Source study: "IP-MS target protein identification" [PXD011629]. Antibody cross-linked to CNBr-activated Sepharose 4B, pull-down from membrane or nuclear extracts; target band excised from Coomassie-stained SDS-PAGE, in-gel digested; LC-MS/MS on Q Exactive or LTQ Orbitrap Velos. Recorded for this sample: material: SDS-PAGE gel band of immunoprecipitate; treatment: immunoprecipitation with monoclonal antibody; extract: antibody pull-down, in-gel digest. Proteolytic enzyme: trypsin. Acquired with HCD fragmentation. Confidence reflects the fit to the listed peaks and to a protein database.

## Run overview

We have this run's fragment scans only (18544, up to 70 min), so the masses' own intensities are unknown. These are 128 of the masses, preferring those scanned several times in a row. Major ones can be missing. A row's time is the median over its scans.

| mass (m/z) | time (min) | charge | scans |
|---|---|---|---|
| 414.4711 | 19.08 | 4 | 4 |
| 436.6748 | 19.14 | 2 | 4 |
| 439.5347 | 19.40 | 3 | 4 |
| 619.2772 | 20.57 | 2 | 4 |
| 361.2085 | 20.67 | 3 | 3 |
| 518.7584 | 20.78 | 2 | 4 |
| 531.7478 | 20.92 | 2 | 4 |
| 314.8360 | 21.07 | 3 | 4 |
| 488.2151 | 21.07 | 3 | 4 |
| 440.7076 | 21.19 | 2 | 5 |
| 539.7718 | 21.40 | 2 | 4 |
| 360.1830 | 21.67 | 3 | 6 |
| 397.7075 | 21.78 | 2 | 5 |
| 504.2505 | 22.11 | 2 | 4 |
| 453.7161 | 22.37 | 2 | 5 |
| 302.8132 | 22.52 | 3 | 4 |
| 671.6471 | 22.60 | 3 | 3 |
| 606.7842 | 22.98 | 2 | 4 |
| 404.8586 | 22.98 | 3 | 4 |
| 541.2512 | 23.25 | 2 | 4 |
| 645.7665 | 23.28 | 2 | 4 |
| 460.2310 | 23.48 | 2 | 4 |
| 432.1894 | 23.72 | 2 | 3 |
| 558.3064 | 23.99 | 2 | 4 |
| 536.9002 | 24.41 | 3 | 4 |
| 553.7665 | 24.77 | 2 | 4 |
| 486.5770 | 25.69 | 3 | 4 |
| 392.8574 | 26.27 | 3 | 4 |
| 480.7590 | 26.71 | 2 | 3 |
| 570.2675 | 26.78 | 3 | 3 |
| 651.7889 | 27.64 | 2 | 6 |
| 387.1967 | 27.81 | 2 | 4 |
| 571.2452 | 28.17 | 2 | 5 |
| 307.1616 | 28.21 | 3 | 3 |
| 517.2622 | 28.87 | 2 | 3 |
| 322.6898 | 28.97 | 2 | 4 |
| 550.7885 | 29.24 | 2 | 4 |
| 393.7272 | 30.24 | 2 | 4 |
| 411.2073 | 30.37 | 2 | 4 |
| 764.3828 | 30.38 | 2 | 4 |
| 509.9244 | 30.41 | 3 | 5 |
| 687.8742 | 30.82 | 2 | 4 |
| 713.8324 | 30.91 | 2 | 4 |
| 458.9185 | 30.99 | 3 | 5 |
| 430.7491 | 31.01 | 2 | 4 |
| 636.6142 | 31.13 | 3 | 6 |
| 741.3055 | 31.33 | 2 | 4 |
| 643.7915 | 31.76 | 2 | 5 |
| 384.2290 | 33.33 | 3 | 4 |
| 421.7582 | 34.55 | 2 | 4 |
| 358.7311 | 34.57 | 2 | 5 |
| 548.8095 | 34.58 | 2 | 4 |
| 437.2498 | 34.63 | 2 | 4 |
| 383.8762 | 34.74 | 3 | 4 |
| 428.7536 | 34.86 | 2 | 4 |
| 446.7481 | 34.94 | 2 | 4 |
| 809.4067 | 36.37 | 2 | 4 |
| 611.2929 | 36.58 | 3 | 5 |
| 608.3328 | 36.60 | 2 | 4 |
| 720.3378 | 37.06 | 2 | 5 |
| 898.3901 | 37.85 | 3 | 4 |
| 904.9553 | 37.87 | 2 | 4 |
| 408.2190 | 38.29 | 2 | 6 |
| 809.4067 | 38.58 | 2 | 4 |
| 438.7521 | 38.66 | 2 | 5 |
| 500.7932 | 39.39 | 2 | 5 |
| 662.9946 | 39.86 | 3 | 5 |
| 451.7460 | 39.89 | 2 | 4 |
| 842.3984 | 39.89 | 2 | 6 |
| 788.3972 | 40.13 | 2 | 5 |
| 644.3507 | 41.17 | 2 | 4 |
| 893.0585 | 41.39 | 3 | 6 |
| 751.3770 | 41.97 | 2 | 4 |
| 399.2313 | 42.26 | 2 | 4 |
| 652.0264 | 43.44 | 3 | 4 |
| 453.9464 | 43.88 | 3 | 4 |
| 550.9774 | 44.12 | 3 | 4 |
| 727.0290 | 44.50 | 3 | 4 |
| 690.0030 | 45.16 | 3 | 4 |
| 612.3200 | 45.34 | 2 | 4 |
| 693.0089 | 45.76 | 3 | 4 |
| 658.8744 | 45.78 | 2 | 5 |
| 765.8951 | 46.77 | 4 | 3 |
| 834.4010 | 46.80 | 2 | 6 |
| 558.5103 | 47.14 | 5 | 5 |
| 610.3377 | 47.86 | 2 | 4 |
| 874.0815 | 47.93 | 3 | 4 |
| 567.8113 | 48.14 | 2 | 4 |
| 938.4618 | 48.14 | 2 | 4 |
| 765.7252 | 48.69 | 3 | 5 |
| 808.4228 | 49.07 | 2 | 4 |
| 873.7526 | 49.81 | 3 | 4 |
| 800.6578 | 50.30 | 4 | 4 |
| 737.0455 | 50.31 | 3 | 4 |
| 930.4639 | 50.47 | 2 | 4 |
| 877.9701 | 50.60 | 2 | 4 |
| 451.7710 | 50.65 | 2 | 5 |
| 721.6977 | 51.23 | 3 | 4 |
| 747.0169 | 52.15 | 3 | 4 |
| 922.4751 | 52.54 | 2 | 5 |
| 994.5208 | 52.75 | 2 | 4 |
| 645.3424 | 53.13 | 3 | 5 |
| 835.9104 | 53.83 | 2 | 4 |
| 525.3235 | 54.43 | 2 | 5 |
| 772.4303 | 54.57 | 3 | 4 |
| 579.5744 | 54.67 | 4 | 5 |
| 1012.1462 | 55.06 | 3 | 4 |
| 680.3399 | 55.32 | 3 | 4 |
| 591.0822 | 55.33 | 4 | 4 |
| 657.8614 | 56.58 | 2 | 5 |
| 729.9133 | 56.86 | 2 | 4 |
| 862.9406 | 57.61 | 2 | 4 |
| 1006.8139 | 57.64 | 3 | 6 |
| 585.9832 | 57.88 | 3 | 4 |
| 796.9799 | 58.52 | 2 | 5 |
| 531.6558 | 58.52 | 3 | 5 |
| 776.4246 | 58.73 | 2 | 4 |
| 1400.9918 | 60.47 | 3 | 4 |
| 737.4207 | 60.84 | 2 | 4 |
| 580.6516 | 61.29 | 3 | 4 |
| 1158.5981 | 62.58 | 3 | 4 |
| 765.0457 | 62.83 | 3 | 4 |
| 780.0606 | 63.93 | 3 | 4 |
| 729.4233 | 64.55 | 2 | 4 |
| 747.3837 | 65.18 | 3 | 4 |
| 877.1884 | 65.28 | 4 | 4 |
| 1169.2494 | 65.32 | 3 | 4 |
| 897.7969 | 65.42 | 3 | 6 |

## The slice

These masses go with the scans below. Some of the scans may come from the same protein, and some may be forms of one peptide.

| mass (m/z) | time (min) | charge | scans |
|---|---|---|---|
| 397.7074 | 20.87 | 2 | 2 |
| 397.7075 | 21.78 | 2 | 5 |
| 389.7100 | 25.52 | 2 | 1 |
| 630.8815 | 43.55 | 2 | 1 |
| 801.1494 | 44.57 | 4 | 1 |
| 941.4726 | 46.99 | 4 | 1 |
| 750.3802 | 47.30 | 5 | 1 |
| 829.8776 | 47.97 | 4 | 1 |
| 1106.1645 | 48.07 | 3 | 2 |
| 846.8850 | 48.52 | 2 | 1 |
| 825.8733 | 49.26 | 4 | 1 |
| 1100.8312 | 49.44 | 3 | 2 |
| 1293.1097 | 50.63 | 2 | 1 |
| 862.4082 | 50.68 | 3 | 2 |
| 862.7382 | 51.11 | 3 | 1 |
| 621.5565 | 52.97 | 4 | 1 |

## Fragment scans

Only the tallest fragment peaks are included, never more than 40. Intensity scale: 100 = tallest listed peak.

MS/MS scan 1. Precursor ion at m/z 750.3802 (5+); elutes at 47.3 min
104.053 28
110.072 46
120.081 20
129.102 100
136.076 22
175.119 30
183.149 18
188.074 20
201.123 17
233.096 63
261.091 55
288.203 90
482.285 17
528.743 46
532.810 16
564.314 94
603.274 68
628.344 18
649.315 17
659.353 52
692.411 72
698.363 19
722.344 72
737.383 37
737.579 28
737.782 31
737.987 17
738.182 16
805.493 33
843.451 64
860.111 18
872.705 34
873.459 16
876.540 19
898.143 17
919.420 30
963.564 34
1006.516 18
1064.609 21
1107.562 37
Fragment ions: {"y1 +R": 175.12, "y2 +I": 288.20, "y4 +FE": 564.31, "y5 +K": 692.41, "y6 +L": 805.49, "y8 +SA": 963.56, "y8(2+)": 482.29, "y9 +T": 1064.61, "y9(2+)": 532.81, "y22(3+)": 860.11, "b2 +ME": 261.09, "b9": 919.42, "b10(2+) +H": 528.74, "b12(2+) +IQ": 649.32, "a2": 233.10, "p-64(5+)": 737.38, "internal-SI": 201.12, "immonium M": 104.05, "immonium H": 110.07, "immonium F": 120.08, "p-64(5+) isotope": 737.58, "p-64(5+) 2nd isotope": 737.78, "p-64(5+) 3rd isotope": 737.99}
Potential peptides: {"MESGKEASVHIQLEGRPSILEM(+15.99)DETSALKFEIR via the M+1 peak": "90%"}

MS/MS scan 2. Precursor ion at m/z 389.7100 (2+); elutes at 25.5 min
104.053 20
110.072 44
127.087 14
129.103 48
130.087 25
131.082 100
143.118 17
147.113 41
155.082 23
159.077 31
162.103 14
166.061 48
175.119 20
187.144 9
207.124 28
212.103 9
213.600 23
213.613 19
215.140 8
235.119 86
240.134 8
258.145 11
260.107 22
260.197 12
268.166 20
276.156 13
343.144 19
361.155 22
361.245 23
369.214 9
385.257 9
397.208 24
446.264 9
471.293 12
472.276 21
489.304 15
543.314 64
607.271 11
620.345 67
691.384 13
Fragment ions: {"y1 +K": 147.11, "y2 +L": 260.20, "y3 +T": 361.25, "y4 +Q": 489.30, "y5 +M": 620.35, "y6 +A": 691.38, "b2 +SA": 159.08, "y1-18": 129.10, "y1-17": 130.09, "y4-18": 471.29, "y4-17": 472.28, "a2": 131.08, "internal-MQT-18": 343.14, "internal-MQT": 361.16, "immonium M": 104.05}
Potential peptides: {"SAMQTLK": "99%"}

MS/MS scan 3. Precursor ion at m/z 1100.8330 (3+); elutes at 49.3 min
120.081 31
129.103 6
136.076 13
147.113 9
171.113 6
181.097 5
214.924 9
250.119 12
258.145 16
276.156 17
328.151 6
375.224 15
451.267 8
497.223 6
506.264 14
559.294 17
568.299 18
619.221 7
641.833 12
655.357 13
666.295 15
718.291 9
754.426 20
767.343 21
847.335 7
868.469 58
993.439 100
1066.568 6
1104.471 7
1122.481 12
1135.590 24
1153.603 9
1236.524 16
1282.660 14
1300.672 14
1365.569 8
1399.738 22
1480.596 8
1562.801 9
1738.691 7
Fragment ions: {"y1 +K": 147.11, "y2 +E": 276.16, "y3 +V": 375.22, "y4 +M": 506.26, "y5 +C(+57.02)": 666.30, "y6 +T": 767.34, "y8 +PE": 993.44, "y8(2+)": 497.22, "y9 +E": 1122.48, "y10 +N": 1236.52, "y11 +E": 1365.57, "y12 +D": 1480.60, "y15 +GSN": 1738.69, "b4": 451.27, "b6 +GF": 655.36, "b7 +V": 754.43, "b8 +N": 868.47, "b10 +PT": 1066.57, "b11 +S": 1153.60, "b12 +F": 1300.67, "b13 +V": 1399.74, "b14 +Y": 1562.80, "y1-18": 129.10, "y2-18": 258.15, "y9-18": 1104.47, "b11-18": 1135.59, "b11-18(2+)": 568.30, "b12-18": 1282.66, "b12-18(2+)": 641.83, "internal-PET": 328.15, "internal-PETC(+57.02)M": 619.22, "internal-PETC(+57.02)MV": 718.29, "immonium F": 120.08, "immonium Y": 136.08}
Potential peptides: {"LTVHGFVNPTSFVYGSNDENEPETC(+57.02)MVEK": "99%"}

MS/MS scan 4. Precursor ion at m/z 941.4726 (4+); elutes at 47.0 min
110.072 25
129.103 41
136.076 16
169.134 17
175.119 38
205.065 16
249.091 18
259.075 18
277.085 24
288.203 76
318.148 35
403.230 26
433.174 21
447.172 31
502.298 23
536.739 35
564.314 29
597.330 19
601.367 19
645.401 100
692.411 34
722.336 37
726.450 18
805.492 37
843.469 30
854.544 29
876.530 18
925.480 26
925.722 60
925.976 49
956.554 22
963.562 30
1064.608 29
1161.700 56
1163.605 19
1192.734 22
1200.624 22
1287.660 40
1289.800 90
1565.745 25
Fragment ions: {"y1 +R": 175.12, "y2 +I": 288.20, "y4 +FE": 564.31, "y5 +K": 692.41, "y6 +L": 805.49, "y7 +A": 876.53, "y8 +S": 963.56, "y9 +T": 1064.61, "y10(2+) +E": 597.33, "b2 +M(+15.99)E": 277.09, "b10(2+)": 536.74, "b2-18": 259.08, "a2": 249.09, "immonium H": 110.07}
Potential peptides: {"M(+15.99)ESGKEASVHIQLEGRPSILEM(+15.99)DETSALKFEIR": "90%"}

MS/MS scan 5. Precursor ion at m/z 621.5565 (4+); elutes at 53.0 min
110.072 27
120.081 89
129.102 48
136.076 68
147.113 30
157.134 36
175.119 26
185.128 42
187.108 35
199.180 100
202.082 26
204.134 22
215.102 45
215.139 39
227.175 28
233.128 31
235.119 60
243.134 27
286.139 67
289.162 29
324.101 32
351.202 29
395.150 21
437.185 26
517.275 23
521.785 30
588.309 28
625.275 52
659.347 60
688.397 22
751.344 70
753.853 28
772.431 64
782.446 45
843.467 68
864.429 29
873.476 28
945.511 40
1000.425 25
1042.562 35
Fragment ions: {"y1 +K": 147.11, "y2 +G": 204.13, "y3 +F": 351.20, "y4(2+) +N": 233.13, "y5 +C(+57.02)": 625.28, "y12(2+)": 753.85, "b2 +LL": 227.18, "y1-18": 129.10, "y2-17": 187.11, "b14-18(2+)": 864.43, "a2": 199.18, "internal-PHC(+57.02)": 395.15, "internal-LYC(+57.02)": 437.19, "immonium H": 110.07, "immonium F": 120.08, "immonium Y": 136.08}
Potential peptides: {"LLYC(+57.02)IKADPHC(+57.02)LNFLC(+57.02)NFGK": "90%"}

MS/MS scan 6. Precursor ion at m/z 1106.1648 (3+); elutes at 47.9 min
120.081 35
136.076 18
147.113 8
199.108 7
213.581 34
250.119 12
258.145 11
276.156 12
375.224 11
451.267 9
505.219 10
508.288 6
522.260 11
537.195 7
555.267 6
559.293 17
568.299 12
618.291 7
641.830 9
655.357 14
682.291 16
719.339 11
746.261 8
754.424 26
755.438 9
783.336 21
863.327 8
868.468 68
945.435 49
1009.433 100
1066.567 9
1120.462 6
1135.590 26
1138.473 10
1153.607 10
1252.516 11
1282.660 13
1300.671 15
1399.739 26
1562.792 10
Against scan 3, the neutral mass is about 16.00 Da heavier. Shared peaks include that scan's b10, b11, b12, b13, b14, y1, y2 and y3. Moved by the same mass, divided by the ion's charge: scan 3's y4 to 522.26, y5 to 682.29, y6 to 783.34, y8 to 1009.43, y8(2+) to 505.22.
Fragment ions: {"y1 +K": 147.11, "y2 +E": 276.16, "y3 +V": 375.22, "y4 +M(+15.99)": 522.26, "y5 +C(+57.02)": 682.29, "y6 +T": 783.34, "y8 +PE": 1009.43, "y8(2+)": 505.22, "y9 +E": 1138.47, "y10 +N": 1252.52, "b4": 451.27, "b5 +G": 508.29, "b6 +F": 655.36, "b7 +V": 754.42, "b8 +N": 868.47, "b10 +PT": 1066.57, "b11 +S": 1153.61, "b12 +F": 1300.67, "b13 +V": 1399.74, "b14 +Y": 1562.79, "y2-18": 258.15, "y5-64": 618.29, "y6-64": 719.34, "y8-64": 945.44, "y9-18": 1120.46, "b11-18": 1135.59, "b11-18(2+)": 568.30, "b12-18": 1282.66, "b12-18(2+)": 641.83, "internal-PT": 199.11, "immonium F": 120.08, "immonium Y": 136.08}
Potential peptides: {"LTVHGFVNPTSFVYGSNDENEPETC(+57.02)M(+15.99)VEK": "99%"}

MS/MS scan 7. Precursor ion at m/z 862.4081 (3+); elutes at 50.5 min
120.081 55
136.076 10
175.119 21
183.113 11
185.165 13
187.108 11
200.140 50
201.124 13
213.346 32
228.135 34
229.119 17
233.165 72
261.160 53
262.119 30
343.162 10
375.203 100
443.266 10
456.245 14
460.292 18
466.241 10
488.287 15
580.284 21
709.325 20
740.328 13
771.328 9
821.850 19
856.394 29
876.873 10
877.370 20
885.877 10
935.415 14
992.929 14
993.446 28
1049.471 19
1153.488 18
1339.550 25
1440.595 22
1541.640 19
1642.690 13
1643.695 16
Fragment ions: {"y1 +R": 175.12, "y3 +YQ": 466.24, "y4 +N": 580.28, "y5 +E": 709.33, "y6 +F": 856.39, "y7 +H": 993.45, "y8 +C(+57.02)": 1153.49, "y10 +GE": 1339.55, "y11 +T": 1440.60, "y12 +T": 1541.64, "y12(2+)": 771.33, "y13 +T": 1642.69, "y13(2+)": 821.85, "y14(2+) +Q": 885.88, "y15(2+) +V": 935.42, "y16(2+) +D": 992.93, "y17(2+) +L": 1049.47, "b2 +LF": 261.16, "b3 +N": 375.20, "b4 +I": 488.29, "y14-18(2+)": 876.87, "y14-17(2+)": 877.37, "a2": 233.17, "a4": 460.29, "internal-NI-28": 200.14, "internal-LD-28": 201.12, "internal-NI": 228.14, "internal-LD": 229.12, "internal-FN": 262.12, "internal-DVQ": 343.16, "internal-NILD": 456.25, "immonium F": 120.08, "immonium Y": 136.08, "y13 isotope": 1643.70}
Potential peptides: {"LFNILDVQTTTGEC(+57.02)HFENYQR": "99%"}

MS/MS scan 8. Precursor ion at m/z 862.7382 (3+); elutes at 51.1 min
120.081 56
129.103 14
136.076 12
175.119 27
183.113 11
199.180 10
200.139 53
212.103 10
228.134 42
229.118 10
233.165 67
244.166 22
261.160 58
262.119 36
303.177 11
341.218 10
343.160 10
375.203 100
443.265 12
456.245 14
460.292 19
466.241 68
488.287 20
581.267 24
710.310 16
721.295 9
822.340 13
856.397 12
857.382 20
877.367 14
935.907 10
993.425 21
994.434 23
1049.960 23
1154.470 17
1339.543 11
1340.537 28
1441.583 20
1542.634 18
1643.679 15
Relative to scan 7, this peptide measures about 0.99 Da heavier. The peaks in common include that scan's b2, b3, b4, y1 and y3. Moved by the same mass: that scan's y4 to 581.27, y5 to 710.31, y6 to 857.38, y7 to 994.43, y8 to 1154.47.
Fragment ions: {"y1 +R": 175.12, "y2 +Q": 303.18, "y3 +Y": 466.24, "y4 +N(+0.98)": 581.27, "y5 +E": 710.31, "y6 +F": 857.38, "y7 +H": 994.43, "y8 +C(+57.02)": 1154.47, "y10 +GE": 1340.54, "y11 +T": 1441.58, "y11(2+)": 721.30, "y12 +T": 1542.63, "y13 +T": 1643.68, "y13(2+)": 822.34, "y15(2+) +VQ": 935.91, "y16(2+) +D": 993.43, "y17(2+) +L": 1049.96, "b2 +LF": 261.16, "b3 +N": 375.20, "b4 +I": 488.29, "y14-18(2+)": 877.37, "a2": 233.17, "a4": 460.29, "internal-NI-28": 200.14, "internal-NI": 228.13, "internal-LD": 229.12, "internal-FN": 262.12, "internal-NIL": 341.22, "internal-DVQ": 343.16, "internal-NILD": 456.25, "immonium F": 120.08, "immonium Y": 136.08}
Potential peptides: {"LFNILDVQTTTGEC(+57.02)HFEN(+0.98)YQR": "99%"}

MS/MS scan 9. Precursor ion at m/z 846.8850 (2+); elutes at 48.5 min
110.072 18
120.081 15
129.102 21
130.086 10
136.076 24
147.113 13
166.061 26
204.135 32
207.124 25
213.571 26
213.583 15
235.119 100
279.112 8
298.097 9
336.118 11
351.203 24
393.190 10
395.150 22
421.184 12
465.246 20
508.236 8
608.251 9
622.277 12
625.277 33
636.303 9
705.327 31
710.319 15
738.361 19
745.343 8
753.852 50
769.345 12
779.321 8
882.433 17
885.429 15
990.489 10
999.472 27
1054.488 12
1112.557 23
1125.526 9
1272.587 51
Compared with scan 5, this peptide measures about 790.44 Da lighter. Shared peaks include that scan's y1, y2, y3, y5 and y12(2+).
Fragment ions: {"y1 +K": 147.11, "y2 +G": 204.14, "y3 +F": 351.20, "y4 +N": 465.25, "y5 +C(+57.02)": 625.28, "y6 +L": 738.36, "y7 +F": 885.43, "y8 +N": 999.47, "y9 +L": 1112.56, "y10 +C(+57.02)": 1272.59, "y11(2+) +H": 705.33, "y12(2+) +P": 753.85, "b4": 421.18, "y1-18": 129.10, "y1-17": 130.09, "y5-17": 608.25, "y12-17(2+)": 745.34, "a4": 393.19, "internal-PH-28": 207.12, "internal-PH": 235.12, "internal-HC(+57.02)": 298.10, "internal-PHC(+57.02)": 395.15, "internal-PHC(+57.02)L": 508.24, "internal-PHC(+57.02)LN": 622.28, "internal-PHC(+57.02)LNF": 769.35, "immonium H": 110.07, "immonium F": 120.08}
Potential peptides: {"ADPHC(+57.02)LNFLC(+57.02)NFGK": "99%"}
Probable co-eluting peptide: IM(+15.99)QSSSEVGYDAMAGDFVNM(+15.99)VEK, charge 3, m/z 847.37; its peaks: y5 636.30, b7 779.32, y9 1054.49, y10 1125.53

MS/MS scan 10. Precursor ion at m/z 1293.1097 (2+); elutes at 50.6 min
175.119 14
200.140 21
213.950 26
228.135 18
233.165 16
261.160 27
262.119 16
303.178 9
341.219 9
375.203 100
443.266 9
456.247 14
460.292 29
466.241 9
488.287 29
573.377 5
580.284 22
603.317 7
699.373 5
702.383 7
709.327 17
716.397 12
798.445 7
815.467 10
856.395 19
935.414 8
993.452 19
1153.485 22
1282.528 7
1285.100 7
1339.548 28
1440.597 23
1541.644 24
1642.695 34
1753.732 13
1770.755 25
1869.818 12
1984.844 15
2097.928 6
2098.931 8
Same neutral mass as scan 7, at another charge and at about the same time. The peaks in common include scan 7's y6, y7, y8, y10, y11, y12, y13 and y15(2+).
Fragment ions: {"y1 +R": 175.12, "y2 +Q": 303.18, "y3 +Y": 466.24, "y4 +N": 580.28, "y5 +E": 709.33, "y6 +F": 856.40, "y7 +H": 993.45, "y8 +C(+57.02)": 1153.49, "y9 +E": 1282.53, "y10 +G": 1339.55, "y11 +T": 1440.60, "y12 +T": 1541.64, "y13 +T": 1642.70, "y14 +Q": 1770.76, "y15 +V": 1869.82, "y15(2+)": 935.41, "y16 +D": 1984.84, "y17 +L": 2097.93, "b2 +LF": 261.16, "b3 +N": 375.20, "b4 +I": 488.29, "b6 +LD": 716.40, "b7 +V": 815.47, "y14-17": 1753.73, "b6-17": 699.37, "b7-17": 798.45, "a2": 233.17, "a4": 460.29, "internal-NI-28": 200.14, "internal-NI": 228.14, "internal-FN": 262.12, "internal-NIL": 341.22, "internal-NILD": 456.25, "y17 isotope": 2098.93}
Potential peptides: {"LFNILDVQTTTGEC(+57.02)HFENYQR": "99%"}

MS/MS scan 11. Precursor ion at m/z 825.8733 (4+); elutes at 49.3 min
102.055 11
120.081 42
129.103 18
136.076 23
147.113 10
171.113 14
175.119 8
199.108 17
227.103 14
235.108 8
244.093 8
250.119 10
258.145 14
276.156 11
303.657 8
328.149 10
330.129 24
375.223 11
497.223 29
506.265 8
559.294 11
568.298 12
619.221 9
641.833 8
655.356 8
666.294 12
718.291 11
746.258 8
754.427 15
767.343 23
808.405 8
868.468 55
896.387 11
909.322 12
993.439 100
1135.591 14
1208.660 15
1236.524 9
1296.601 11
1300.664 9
Same neutral mass as scan 3, in a different charge state and at about the same time. Recurring here: scan 3's y2, y3, y4, y5, y6, y8, y8(2+) and y10.
Fragment ions: {"y1 +K": 147.11, "y2 +E": 276.16, "y3 +V": 375.22, "y4 +M": 506.27, "y5 +C(+57.02)": 666.29, "y6 +T": 767.34, "y7 +E": 896.39, "y8 +P": 993.44, "y8(2+)": 497.22, "y10 +NE": 1236.52, "b6": 655.36, "b7 +V": 754.43, "b8 +N": 868.47, "b12": 1300.66, "y1-18": 129.10, "y2-18": 258.15, "b11-18": 1135.59, "b11-18(2+)": 568.30, "b12-18(2+)": 641.83, "internal-PT-28": 171.11, "internal-PT": 199.11, "internal-EP": 227.10, "internal-SF": 235.11, "internal-EN": 244.09, "internal-PET": 328.15, "internal-PETC(+57.02)M": 619.22, "internal-PETC(+57.02)MV": 718.29, "immonium E": 102.06, "immonium F": 120.08, "immonium Y": 136.08}
Potential peptides: {"LTVHGFVNPTSFVYGSNDENEPETC(+57.02)MVEK": "90%"}

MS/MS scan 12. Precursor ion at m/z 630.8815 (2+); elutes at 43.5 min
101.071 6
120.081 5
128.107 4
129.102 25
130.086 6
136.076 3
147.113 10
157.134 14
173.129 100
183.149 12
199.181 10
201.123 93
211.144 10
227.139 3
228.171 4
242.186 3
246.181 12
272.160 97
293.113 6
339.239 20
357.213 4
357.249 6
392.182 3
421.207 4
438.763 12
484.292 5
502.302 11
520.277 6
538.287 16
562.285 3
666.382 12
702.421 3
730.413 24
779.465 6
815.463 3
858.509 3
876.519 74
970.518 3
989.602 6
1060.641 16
Fragment ions: {"y1 +K": 147.11, "y2 +V": 246.18, "y4 +YE": 538.29, "y5 +K": 666.38, "y6 +L": 779.47, "y7 +P": 876.52, "y7(2+)": 438.76, "y8 +I": 989.60, "y9 +A": 1060.64, "b2 +TV": 201.12, "b3 +A": 272.16, "y1-18": 129.10, "y1-17": 130.09, "y2-18": 228.17, "y3-18": 357.21, "y4-18": 520.28, "y7-18": 858.51, "a2": 173.13, "internal-IP-28": 183.15, "internal-IP": 211.14, "internal-LK": 242.19, "internal-YE": 293.11, "internal-PLK": 339.24, "internal-YEV": 392.18, "internal-KYE": 421.21, "internal-PLKY": 502.30, "internal-PLKYEV": 730.41, "immonium Y": 136.08}
Potential peptides: {"TVAIPLKYEVK": "99%"}

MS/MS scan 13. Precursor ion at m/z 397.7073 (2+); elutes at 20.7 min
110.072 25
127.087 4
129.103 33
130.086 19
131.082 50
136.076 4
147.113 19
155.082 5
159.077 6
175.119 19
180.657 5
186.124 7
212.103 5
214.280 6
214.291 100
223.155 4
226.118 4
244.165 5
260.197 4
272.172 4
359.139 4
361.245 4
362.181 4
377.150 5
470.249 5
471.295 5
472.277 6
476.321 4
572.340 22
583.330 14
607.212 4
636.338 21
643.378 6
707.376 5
Against scan 2, the neutral mass is about 15.99 Da heavier. Shared peaks include that scan's b2, y1, y2 and y3. Shifted by that mass: that scan's y5 to 636.34, y6 to 707.38.
Fragment ions: {"y1 +K": 147.11, "y2 +L": 260.20, "y3 +T": 361.25, "y5 +M(+15.99)Q": 636.34, "y6 +A": 707.38, "b2 +SA": 159.08, "y1-18": 129.10, "y1-17": 130.09, "y4-18": 471.30, "y4-17": 472.28, "y5-64": 572.34, "y6-64": 643.38, "a2": 131.08, "internal-M(+15.99)QT-18": 359.14, "internal-M(+15.99)QT": 377.15}
Potential peptides: {"SAM(+15.99)QTLK": "99%"}

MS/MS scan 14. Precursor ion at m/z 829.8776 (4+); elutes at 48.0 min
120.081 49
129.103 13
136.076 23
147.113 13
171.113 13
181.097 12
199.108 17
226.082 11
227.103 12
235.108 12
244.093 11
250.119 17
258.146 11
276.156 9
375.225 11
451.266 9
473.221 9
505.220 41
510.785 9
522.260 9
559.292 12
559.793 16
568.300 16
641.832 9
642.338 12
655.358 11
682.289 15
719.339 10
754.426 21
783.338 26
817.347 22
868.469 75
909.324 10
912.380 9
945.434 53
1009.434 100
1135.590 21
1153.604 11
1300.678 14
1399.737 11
The same neutral mass as scan 6, in a different charge state and at about the same time. Shared peaks include scan 6's y1, y2, y3, y4, y5, y6, y8 and y8(2+).
Fragment ions: {"y1 +K": 147.11, "y2 +E": 276.16, "y3 +V": 375.23, "y4 +M(+15.99)": 522.26, "y5 +C(+57.02)": 682.29, "y6 +T": 783.34, "y7 +E": 912.38, "y8 +P": 1009.43, "y8(2+)": 505.22, "b4": 451.27, "b6 +GF": 655.36, "b7 +V": 754.43, "b8 +N": 868.47, "b11 +PTS": 1153.60, "b12 +F": 1300.68, "b13 +V": 1399.74, "y1-18": 129.10, "y2-18": 258.15, "y6-64": 719.34, "y8-64": 945.43, "y8-64(2+)": 473.22, "b11-18": 1135.59, "b11-18(2+)": 568.30, "b12-18(2+)": 641.83, "internal-PT-28": 171.11, "internal-PT-18": 181.10, "internal-PT": 199.11, "internal-EN-18": 226.08, "internal-EP": 227.10, "internal-SF": 235.11, "internal-EN": 244.09, "immonium F": 120.08, "immonium Y": 136.08, "b12-18(2+) isotope": 642.34}
Potential peptides: {"LTVHGFVNPTSFVYGSNDENEPETC(+57.02)M(+15.99)VEK": "99%"}

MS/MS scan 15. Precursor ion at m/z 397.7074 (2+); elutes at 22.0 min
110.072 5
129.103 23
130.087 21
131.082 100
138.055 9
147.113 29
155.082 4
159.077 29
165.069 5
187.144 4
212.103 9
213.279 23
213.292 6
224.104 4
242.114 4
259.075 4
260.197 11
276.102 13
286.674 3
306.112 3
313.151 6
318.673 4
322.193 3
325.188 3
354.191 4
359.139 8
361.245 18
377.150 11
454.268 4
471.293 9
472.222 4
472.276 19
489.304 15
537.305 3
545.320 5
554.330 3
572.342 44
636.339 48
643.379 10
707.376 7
Same precursor as scan 13. Recurring here: scan 13's b2, y1, y2, y3, y5 and y6.
Fragment ions: {"y1 +K": 147.11, "y2 +L": 260.20, "y3 +T": 361.25, "y4 +Q": 489.30, "y5 +M(+15.99)": 636.34, "y5(2+)": 318.67, "y6 +A": 707.38, "y6(2+)": 354.19, "b2 +SA": 159.08, "b3 +M(+15.99)": 306.11, "y1-18": 129.10, "y1-17": 130.09, "y4-18": 471.29, "y4-17": 472.28, "y5-64": 572.34, "y5-64(2+)": 286.67, "y6-64": 643.38, "y6-64(2+)": 322.19, "b3-64": 242.11, "a2": 131.08, "internal-M(+15.99)Q": 276.10, "internal-M(+15.99)QT-18": 359.14, "internal-M(+15.99)QT": 377.15}
Potential peptides: {"SAM(+15.99)QTLK": "99%"}

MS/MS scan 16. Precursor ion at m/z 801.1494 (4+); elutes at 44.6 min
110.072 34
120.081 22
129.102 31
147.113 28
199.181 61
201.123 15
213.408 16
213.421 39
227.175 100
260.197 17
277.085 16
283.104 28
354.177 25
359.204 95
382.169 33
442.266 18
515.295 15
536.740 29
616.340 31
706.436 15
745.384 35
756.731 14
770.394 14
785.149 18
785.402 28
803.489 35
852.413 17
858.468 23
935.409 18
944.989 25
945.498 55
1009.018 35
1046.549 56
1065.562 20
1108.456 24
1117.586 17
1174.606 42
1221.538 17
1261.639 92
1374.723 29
Fragment ions: {"y1 +K": 147.11, "y2 +L": 260.20, "y17(2+)": 944.99, "y18(2+) +Q": 1009.02, "y19(2+) +I": 1065.56, "b2 +M(+15.99)E": 277.09, "b9": 935.41, "b10(2+) +H": 536.74, "y1-18": 129.10, "y4-17(2+)": 201.12, "p-64(4+)": 785.15, "immonium H": 110.07, "p-64(4+) isotope": 785.40, "y17(2+) isotope": 945.50}
Potential peptides: {"M(+15.99)ESGKEASVHIQLEGRPSILEMDETSALK": "90%"}

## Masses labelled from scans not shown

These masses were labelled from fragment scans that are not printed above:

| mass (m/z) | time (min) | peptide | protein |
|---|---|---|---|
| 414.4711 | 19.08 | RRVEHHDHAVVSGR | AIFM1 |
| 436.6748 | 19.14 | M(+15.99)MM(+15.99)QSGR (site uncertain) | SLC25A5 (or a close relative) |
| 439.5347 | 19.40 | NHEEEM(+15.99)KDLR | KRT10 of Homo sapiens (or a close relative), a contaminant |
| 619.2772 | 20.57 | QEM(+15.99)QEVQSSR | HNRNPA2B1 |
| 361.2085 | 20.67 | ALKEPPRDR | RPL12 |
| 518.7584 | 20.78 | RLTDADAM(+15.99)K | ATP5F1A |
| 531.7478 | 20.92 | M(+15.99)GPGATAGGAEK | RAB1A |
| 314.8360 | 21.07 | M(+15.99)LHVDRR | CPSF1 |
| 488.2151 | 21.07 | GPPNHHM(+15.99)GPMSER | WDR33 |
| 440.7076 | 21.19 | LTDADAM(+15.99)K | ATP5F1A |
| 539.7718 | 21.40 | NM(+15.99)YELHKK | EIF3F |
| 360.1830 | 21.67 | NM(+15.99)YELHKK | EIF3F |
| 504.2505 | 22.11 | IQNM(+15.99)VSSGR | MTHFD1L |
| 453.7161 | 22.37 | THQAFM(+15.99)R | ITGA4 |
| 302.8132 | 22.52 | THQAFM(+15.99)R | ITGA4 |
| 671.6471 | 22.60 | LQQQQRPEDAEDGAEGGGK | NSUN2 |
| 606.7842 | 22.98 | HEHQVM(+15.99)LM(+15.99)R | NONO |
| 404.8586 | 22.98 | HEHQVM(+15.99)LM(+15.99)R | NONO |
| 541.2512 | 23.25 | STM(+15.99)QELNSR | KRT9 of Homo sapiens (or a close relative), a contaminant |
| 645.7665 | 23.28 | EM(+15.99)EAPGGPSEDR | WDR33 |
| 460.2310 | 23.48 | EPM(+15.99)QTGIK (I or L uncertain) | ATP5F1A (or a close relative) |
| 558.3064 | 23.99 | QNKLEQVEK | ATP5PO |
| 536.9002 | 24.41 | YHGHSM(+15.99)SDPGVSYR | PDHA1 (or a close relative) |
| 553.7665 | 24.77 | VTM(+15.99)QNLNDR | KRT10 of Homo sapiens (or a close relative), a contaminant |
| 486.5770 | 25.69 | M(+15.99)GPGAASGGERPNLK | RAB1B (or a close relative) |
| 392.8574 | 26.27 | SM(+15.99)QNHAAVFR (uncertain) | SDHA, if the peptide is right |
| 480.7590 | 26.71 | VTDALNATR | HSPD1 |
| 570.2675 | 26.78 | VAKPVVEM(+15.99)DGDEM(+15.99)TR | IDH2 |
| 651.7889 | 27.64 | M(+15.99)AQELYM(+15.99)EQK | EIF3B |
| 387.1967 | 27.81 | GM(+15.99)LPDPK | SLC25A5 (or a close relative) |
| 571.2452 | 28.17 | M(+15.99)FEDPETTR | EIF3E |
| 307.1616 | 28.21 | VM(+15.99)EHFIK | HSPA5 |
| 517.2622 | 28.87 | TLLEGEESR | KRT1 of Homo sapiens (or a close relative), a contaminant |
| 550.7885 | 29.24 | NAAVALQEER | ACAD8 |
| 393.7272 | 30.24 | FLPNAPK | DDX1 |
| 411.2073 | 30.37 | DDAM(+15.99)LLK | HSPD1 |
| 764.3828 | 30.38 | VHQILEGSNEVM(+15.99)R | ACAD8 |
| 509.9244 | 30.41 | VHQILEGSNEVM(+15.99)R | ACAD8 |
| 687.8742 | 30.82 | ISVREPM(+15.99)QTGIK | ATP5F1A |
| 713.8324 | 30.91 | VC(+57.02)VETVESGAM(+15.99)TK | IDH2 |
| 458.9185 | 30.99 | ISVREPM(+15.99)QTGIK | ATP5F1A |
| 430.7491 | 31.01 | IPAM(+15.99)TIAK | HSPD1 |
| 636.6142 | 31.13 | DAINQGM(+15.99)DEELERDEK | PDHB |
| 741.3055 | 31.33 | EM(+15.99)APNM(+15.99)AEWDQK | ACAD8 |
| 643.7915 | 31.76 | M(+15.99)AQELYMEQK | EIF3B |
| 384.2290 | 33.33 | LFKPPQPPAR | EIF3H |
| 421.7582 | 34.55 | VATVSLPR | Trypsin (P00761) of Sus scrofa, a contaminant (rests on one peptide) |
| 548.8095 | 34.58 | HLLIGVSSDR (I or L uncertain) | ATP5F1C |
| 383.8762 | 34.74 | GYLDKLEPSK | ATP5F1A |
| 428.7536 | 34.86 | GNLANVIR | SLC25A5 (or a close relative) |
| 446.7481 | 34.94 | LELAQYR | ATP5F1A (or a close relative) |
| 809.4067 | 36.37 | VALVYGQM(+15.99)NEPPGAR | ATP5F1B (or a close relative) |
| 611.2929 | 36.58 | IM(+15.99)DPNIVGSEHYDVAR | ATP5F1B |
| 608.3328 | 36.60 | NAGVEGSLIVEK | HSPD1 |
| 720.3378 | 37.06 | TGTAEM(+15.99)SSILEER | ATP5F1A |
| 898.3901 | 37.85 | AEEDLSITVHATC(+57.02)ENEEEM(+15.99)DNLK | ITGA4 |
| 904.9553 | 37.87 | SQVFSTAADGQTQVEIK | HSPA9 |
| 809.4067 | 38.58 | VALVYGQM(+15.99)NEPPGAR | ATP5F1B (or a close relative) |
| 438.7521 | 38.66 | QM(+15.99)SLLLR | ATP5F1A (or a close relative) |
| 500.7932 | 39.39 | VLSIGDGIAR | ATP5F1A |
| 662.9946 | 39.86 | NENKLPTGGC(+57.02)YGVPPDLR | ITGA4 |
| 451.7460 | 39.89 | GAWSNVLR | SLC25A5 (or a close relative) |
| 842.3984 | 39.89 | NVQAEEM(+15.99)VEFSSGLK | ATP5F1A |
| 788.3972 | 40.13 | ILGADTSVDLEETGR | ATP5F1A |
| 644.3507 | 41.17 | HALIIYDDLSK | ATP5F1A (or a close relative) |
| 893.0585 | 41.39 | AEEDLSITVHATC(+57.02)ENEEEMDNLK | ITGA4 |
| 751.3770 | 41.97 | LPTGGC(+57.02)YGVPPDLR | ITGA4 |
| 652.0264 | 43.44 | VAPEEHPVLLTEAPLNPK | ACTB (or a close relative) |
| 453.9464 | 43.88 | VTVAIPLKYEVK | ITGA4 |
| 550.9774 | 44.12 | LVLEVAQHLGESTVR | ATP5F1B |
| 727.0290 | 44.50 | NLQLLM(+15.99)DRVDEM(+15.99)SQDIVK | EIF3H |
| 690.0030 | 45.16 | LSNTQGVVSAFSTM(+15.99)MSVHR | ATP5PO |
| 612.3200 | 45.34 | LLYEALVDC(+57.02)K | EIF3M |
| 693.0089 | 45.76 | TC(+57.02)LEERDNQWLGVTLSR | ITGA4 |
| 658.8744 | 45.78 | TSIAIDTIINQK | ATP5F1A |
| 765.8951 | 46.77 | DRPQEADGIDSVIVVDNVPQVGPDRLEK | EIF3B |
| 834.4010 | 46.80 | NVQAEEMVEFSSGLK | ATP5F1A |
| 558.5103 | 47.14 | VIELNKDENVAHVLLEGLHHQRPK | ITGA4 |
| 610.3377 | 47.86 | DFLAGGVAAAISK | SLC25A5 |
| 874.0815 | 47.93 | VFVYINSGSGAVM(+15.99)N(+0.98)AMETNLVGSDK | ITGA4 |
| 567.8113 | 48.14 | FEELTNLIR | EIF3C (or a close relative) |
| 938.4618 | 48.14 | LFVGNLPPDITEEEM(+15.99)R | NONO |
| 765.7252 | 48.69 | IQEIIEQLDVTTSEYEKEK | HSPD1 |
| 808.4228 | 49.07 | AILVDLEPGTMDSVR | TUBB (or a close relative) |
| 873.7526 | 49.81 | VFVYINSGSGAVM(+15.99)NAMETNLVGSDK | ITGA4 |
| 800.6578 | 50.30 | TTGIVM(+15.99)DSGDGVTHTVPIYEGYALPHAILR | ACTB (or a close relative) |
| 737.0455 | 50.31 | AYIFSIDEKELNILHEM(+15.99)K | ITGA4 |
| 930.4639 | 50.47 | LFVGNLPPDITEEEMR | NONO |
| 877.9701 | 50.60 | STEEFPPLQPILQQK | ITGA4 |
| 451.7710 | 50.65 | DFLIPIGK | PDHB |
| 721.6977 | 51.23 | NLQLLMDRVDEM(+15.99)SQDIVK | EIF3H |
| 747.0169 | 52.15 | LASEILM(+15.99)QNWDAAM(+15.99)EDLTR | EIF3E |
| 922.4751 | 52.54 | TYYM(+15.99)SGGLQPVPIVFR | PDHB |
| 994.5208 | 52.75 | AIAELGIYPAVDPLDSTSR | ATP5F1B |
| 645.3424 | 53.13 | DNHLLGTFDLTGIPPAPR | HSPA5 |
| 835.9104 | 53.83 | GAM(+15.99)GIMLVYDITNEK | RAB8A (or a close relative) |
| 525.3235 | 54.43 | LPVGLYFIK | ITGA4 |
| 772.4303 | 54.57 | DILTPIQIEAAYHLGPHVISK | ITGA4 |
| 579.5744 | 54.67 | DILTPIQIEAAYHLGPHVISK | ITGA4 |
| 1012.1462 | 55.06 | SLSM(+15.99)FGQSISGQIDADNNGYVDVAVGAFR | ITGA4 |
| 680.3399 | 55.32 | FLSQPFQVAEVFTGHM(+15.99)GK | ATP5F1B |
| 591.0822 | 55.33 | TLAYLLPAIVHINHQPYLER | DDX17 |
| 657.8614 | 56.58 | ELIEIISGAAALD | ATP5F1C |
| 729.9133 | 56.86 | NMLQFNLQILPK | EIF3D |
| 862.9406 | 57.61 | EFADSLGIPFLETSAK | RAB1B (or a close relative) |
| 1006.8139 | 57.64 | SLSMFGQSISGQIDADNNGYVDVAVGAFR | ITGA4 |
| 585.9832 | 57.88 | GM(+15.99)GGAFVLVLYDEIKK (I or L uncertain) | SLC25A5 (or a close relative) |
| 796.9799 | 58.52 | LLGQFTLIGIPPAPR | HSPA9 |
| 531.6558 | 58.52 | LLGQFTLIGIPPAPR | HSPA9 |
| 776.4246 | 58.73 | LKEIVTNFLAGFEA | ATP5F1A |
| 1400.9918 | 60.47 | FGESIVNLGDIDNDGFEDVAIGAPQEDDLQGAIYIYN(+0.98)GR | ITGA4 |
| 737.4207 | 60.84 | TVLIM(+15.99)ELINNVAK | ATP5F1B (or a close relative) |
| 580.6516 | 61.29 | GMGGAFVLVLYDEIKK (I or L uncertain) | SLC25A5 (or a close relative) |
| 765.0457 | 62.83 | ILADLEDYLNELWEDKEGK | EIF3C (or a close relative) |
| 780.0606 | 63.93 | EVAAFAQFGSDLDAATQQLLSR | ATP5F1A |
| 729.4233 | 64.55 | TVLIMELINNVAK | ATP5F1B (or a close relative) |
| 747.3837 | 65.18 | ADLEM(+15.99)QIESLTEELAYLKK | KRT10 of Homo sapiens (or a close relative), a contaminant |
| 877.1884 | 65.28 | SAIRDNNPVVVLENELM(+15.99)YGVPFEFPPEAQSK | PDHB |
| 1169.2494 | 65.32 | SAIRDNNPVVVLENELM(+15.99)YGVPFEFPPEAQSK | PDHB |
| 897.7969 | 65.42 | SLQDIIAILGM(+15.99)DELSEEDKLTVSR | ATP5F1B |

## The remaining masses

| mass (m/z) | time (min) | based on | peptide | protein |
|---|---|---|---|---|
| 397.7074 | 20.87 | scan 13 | SAM(+15.99)QTLK | ITGA4 |
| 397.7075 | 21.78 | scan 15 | SAM(+15.99)QTLK | ITGA4 |
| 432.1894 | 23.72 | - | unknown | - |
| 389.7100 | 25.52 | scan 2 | SAMQTLK | ITGA4 |
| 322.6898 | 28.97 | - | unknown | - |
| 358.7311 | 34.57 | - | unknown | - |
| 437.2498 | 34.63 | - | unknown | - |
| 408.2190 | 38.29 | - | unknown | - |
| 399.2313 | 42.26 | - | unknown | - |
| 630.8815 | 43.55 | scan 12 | TVAIPLKYEVK | ITGA4 |
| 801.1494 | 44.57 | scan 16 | M(+15.99)ESGKEASVHIQLEGRPSILEMDETSALK | ITGA4 |
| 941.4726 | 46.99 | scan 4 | M(+15.99)ESGKEASVHIQLEGRPSILEM(+15.99)DETSALKFEIR | ITGA4 |
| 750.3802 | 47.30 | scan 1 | MESGKEASVHIQLEGRPSILEM(+15.99)DETSALKFEIR via the M+1 peak | ITGA4 |
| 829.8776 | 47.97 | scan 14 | LTVHGFVNPTSFVYGSNDENEPETC(+57.02)M(+15.99)VEK | ITGA4 |
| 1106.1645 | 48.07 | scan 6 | LTVHGFVNPTSFVYGSNDENEPETC(+57.02)M(+15.99)VEK | ITGA4 |
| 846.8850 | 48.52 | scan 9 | ADPHC(+57.02)LNFLC(+57.02)NFGK | ITGA4 |
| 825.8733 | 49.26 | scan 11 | LTVHGFVNPTSFVYGSNDENEPETC(+57.02)MVEK | ITGA4 |
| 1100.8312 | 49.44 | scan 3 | LTVHGFVNPTSFVYGSNDENEPETC(+57.02)MVEK | ITGA4 |
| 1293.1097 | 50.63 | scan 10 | LFNILDVQTTTGEC(+57.02)HFENYQR | ITGA4 |
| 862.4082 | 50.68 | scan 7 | LFNILDVQTTTGEC(+57.02)HFENYQR | ITGA4 |
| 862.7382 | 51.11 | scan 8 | LFNILDVQTTTGEC(+57.02)HFEN(+0.98)YQR | ITGA4 |
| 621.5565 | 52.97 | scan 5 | LLYC(+57.02)IKADPHC(+57.02)LNFLC(+57.02)NFGK | ITGA4 |
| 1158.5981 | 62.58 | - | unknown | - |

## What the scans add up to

- Scans 1, 2, 3, 4, 5, 6, 7, 8, 9, 10, 11, 12, 13, 14, 15 and 16: 8 peptides of Integrin alpha-4 (ITGA4, P13612, Homo sapiens). These scans cover residues 765-804, 839-859, 868-874 and 887-939 of its 1032 residues.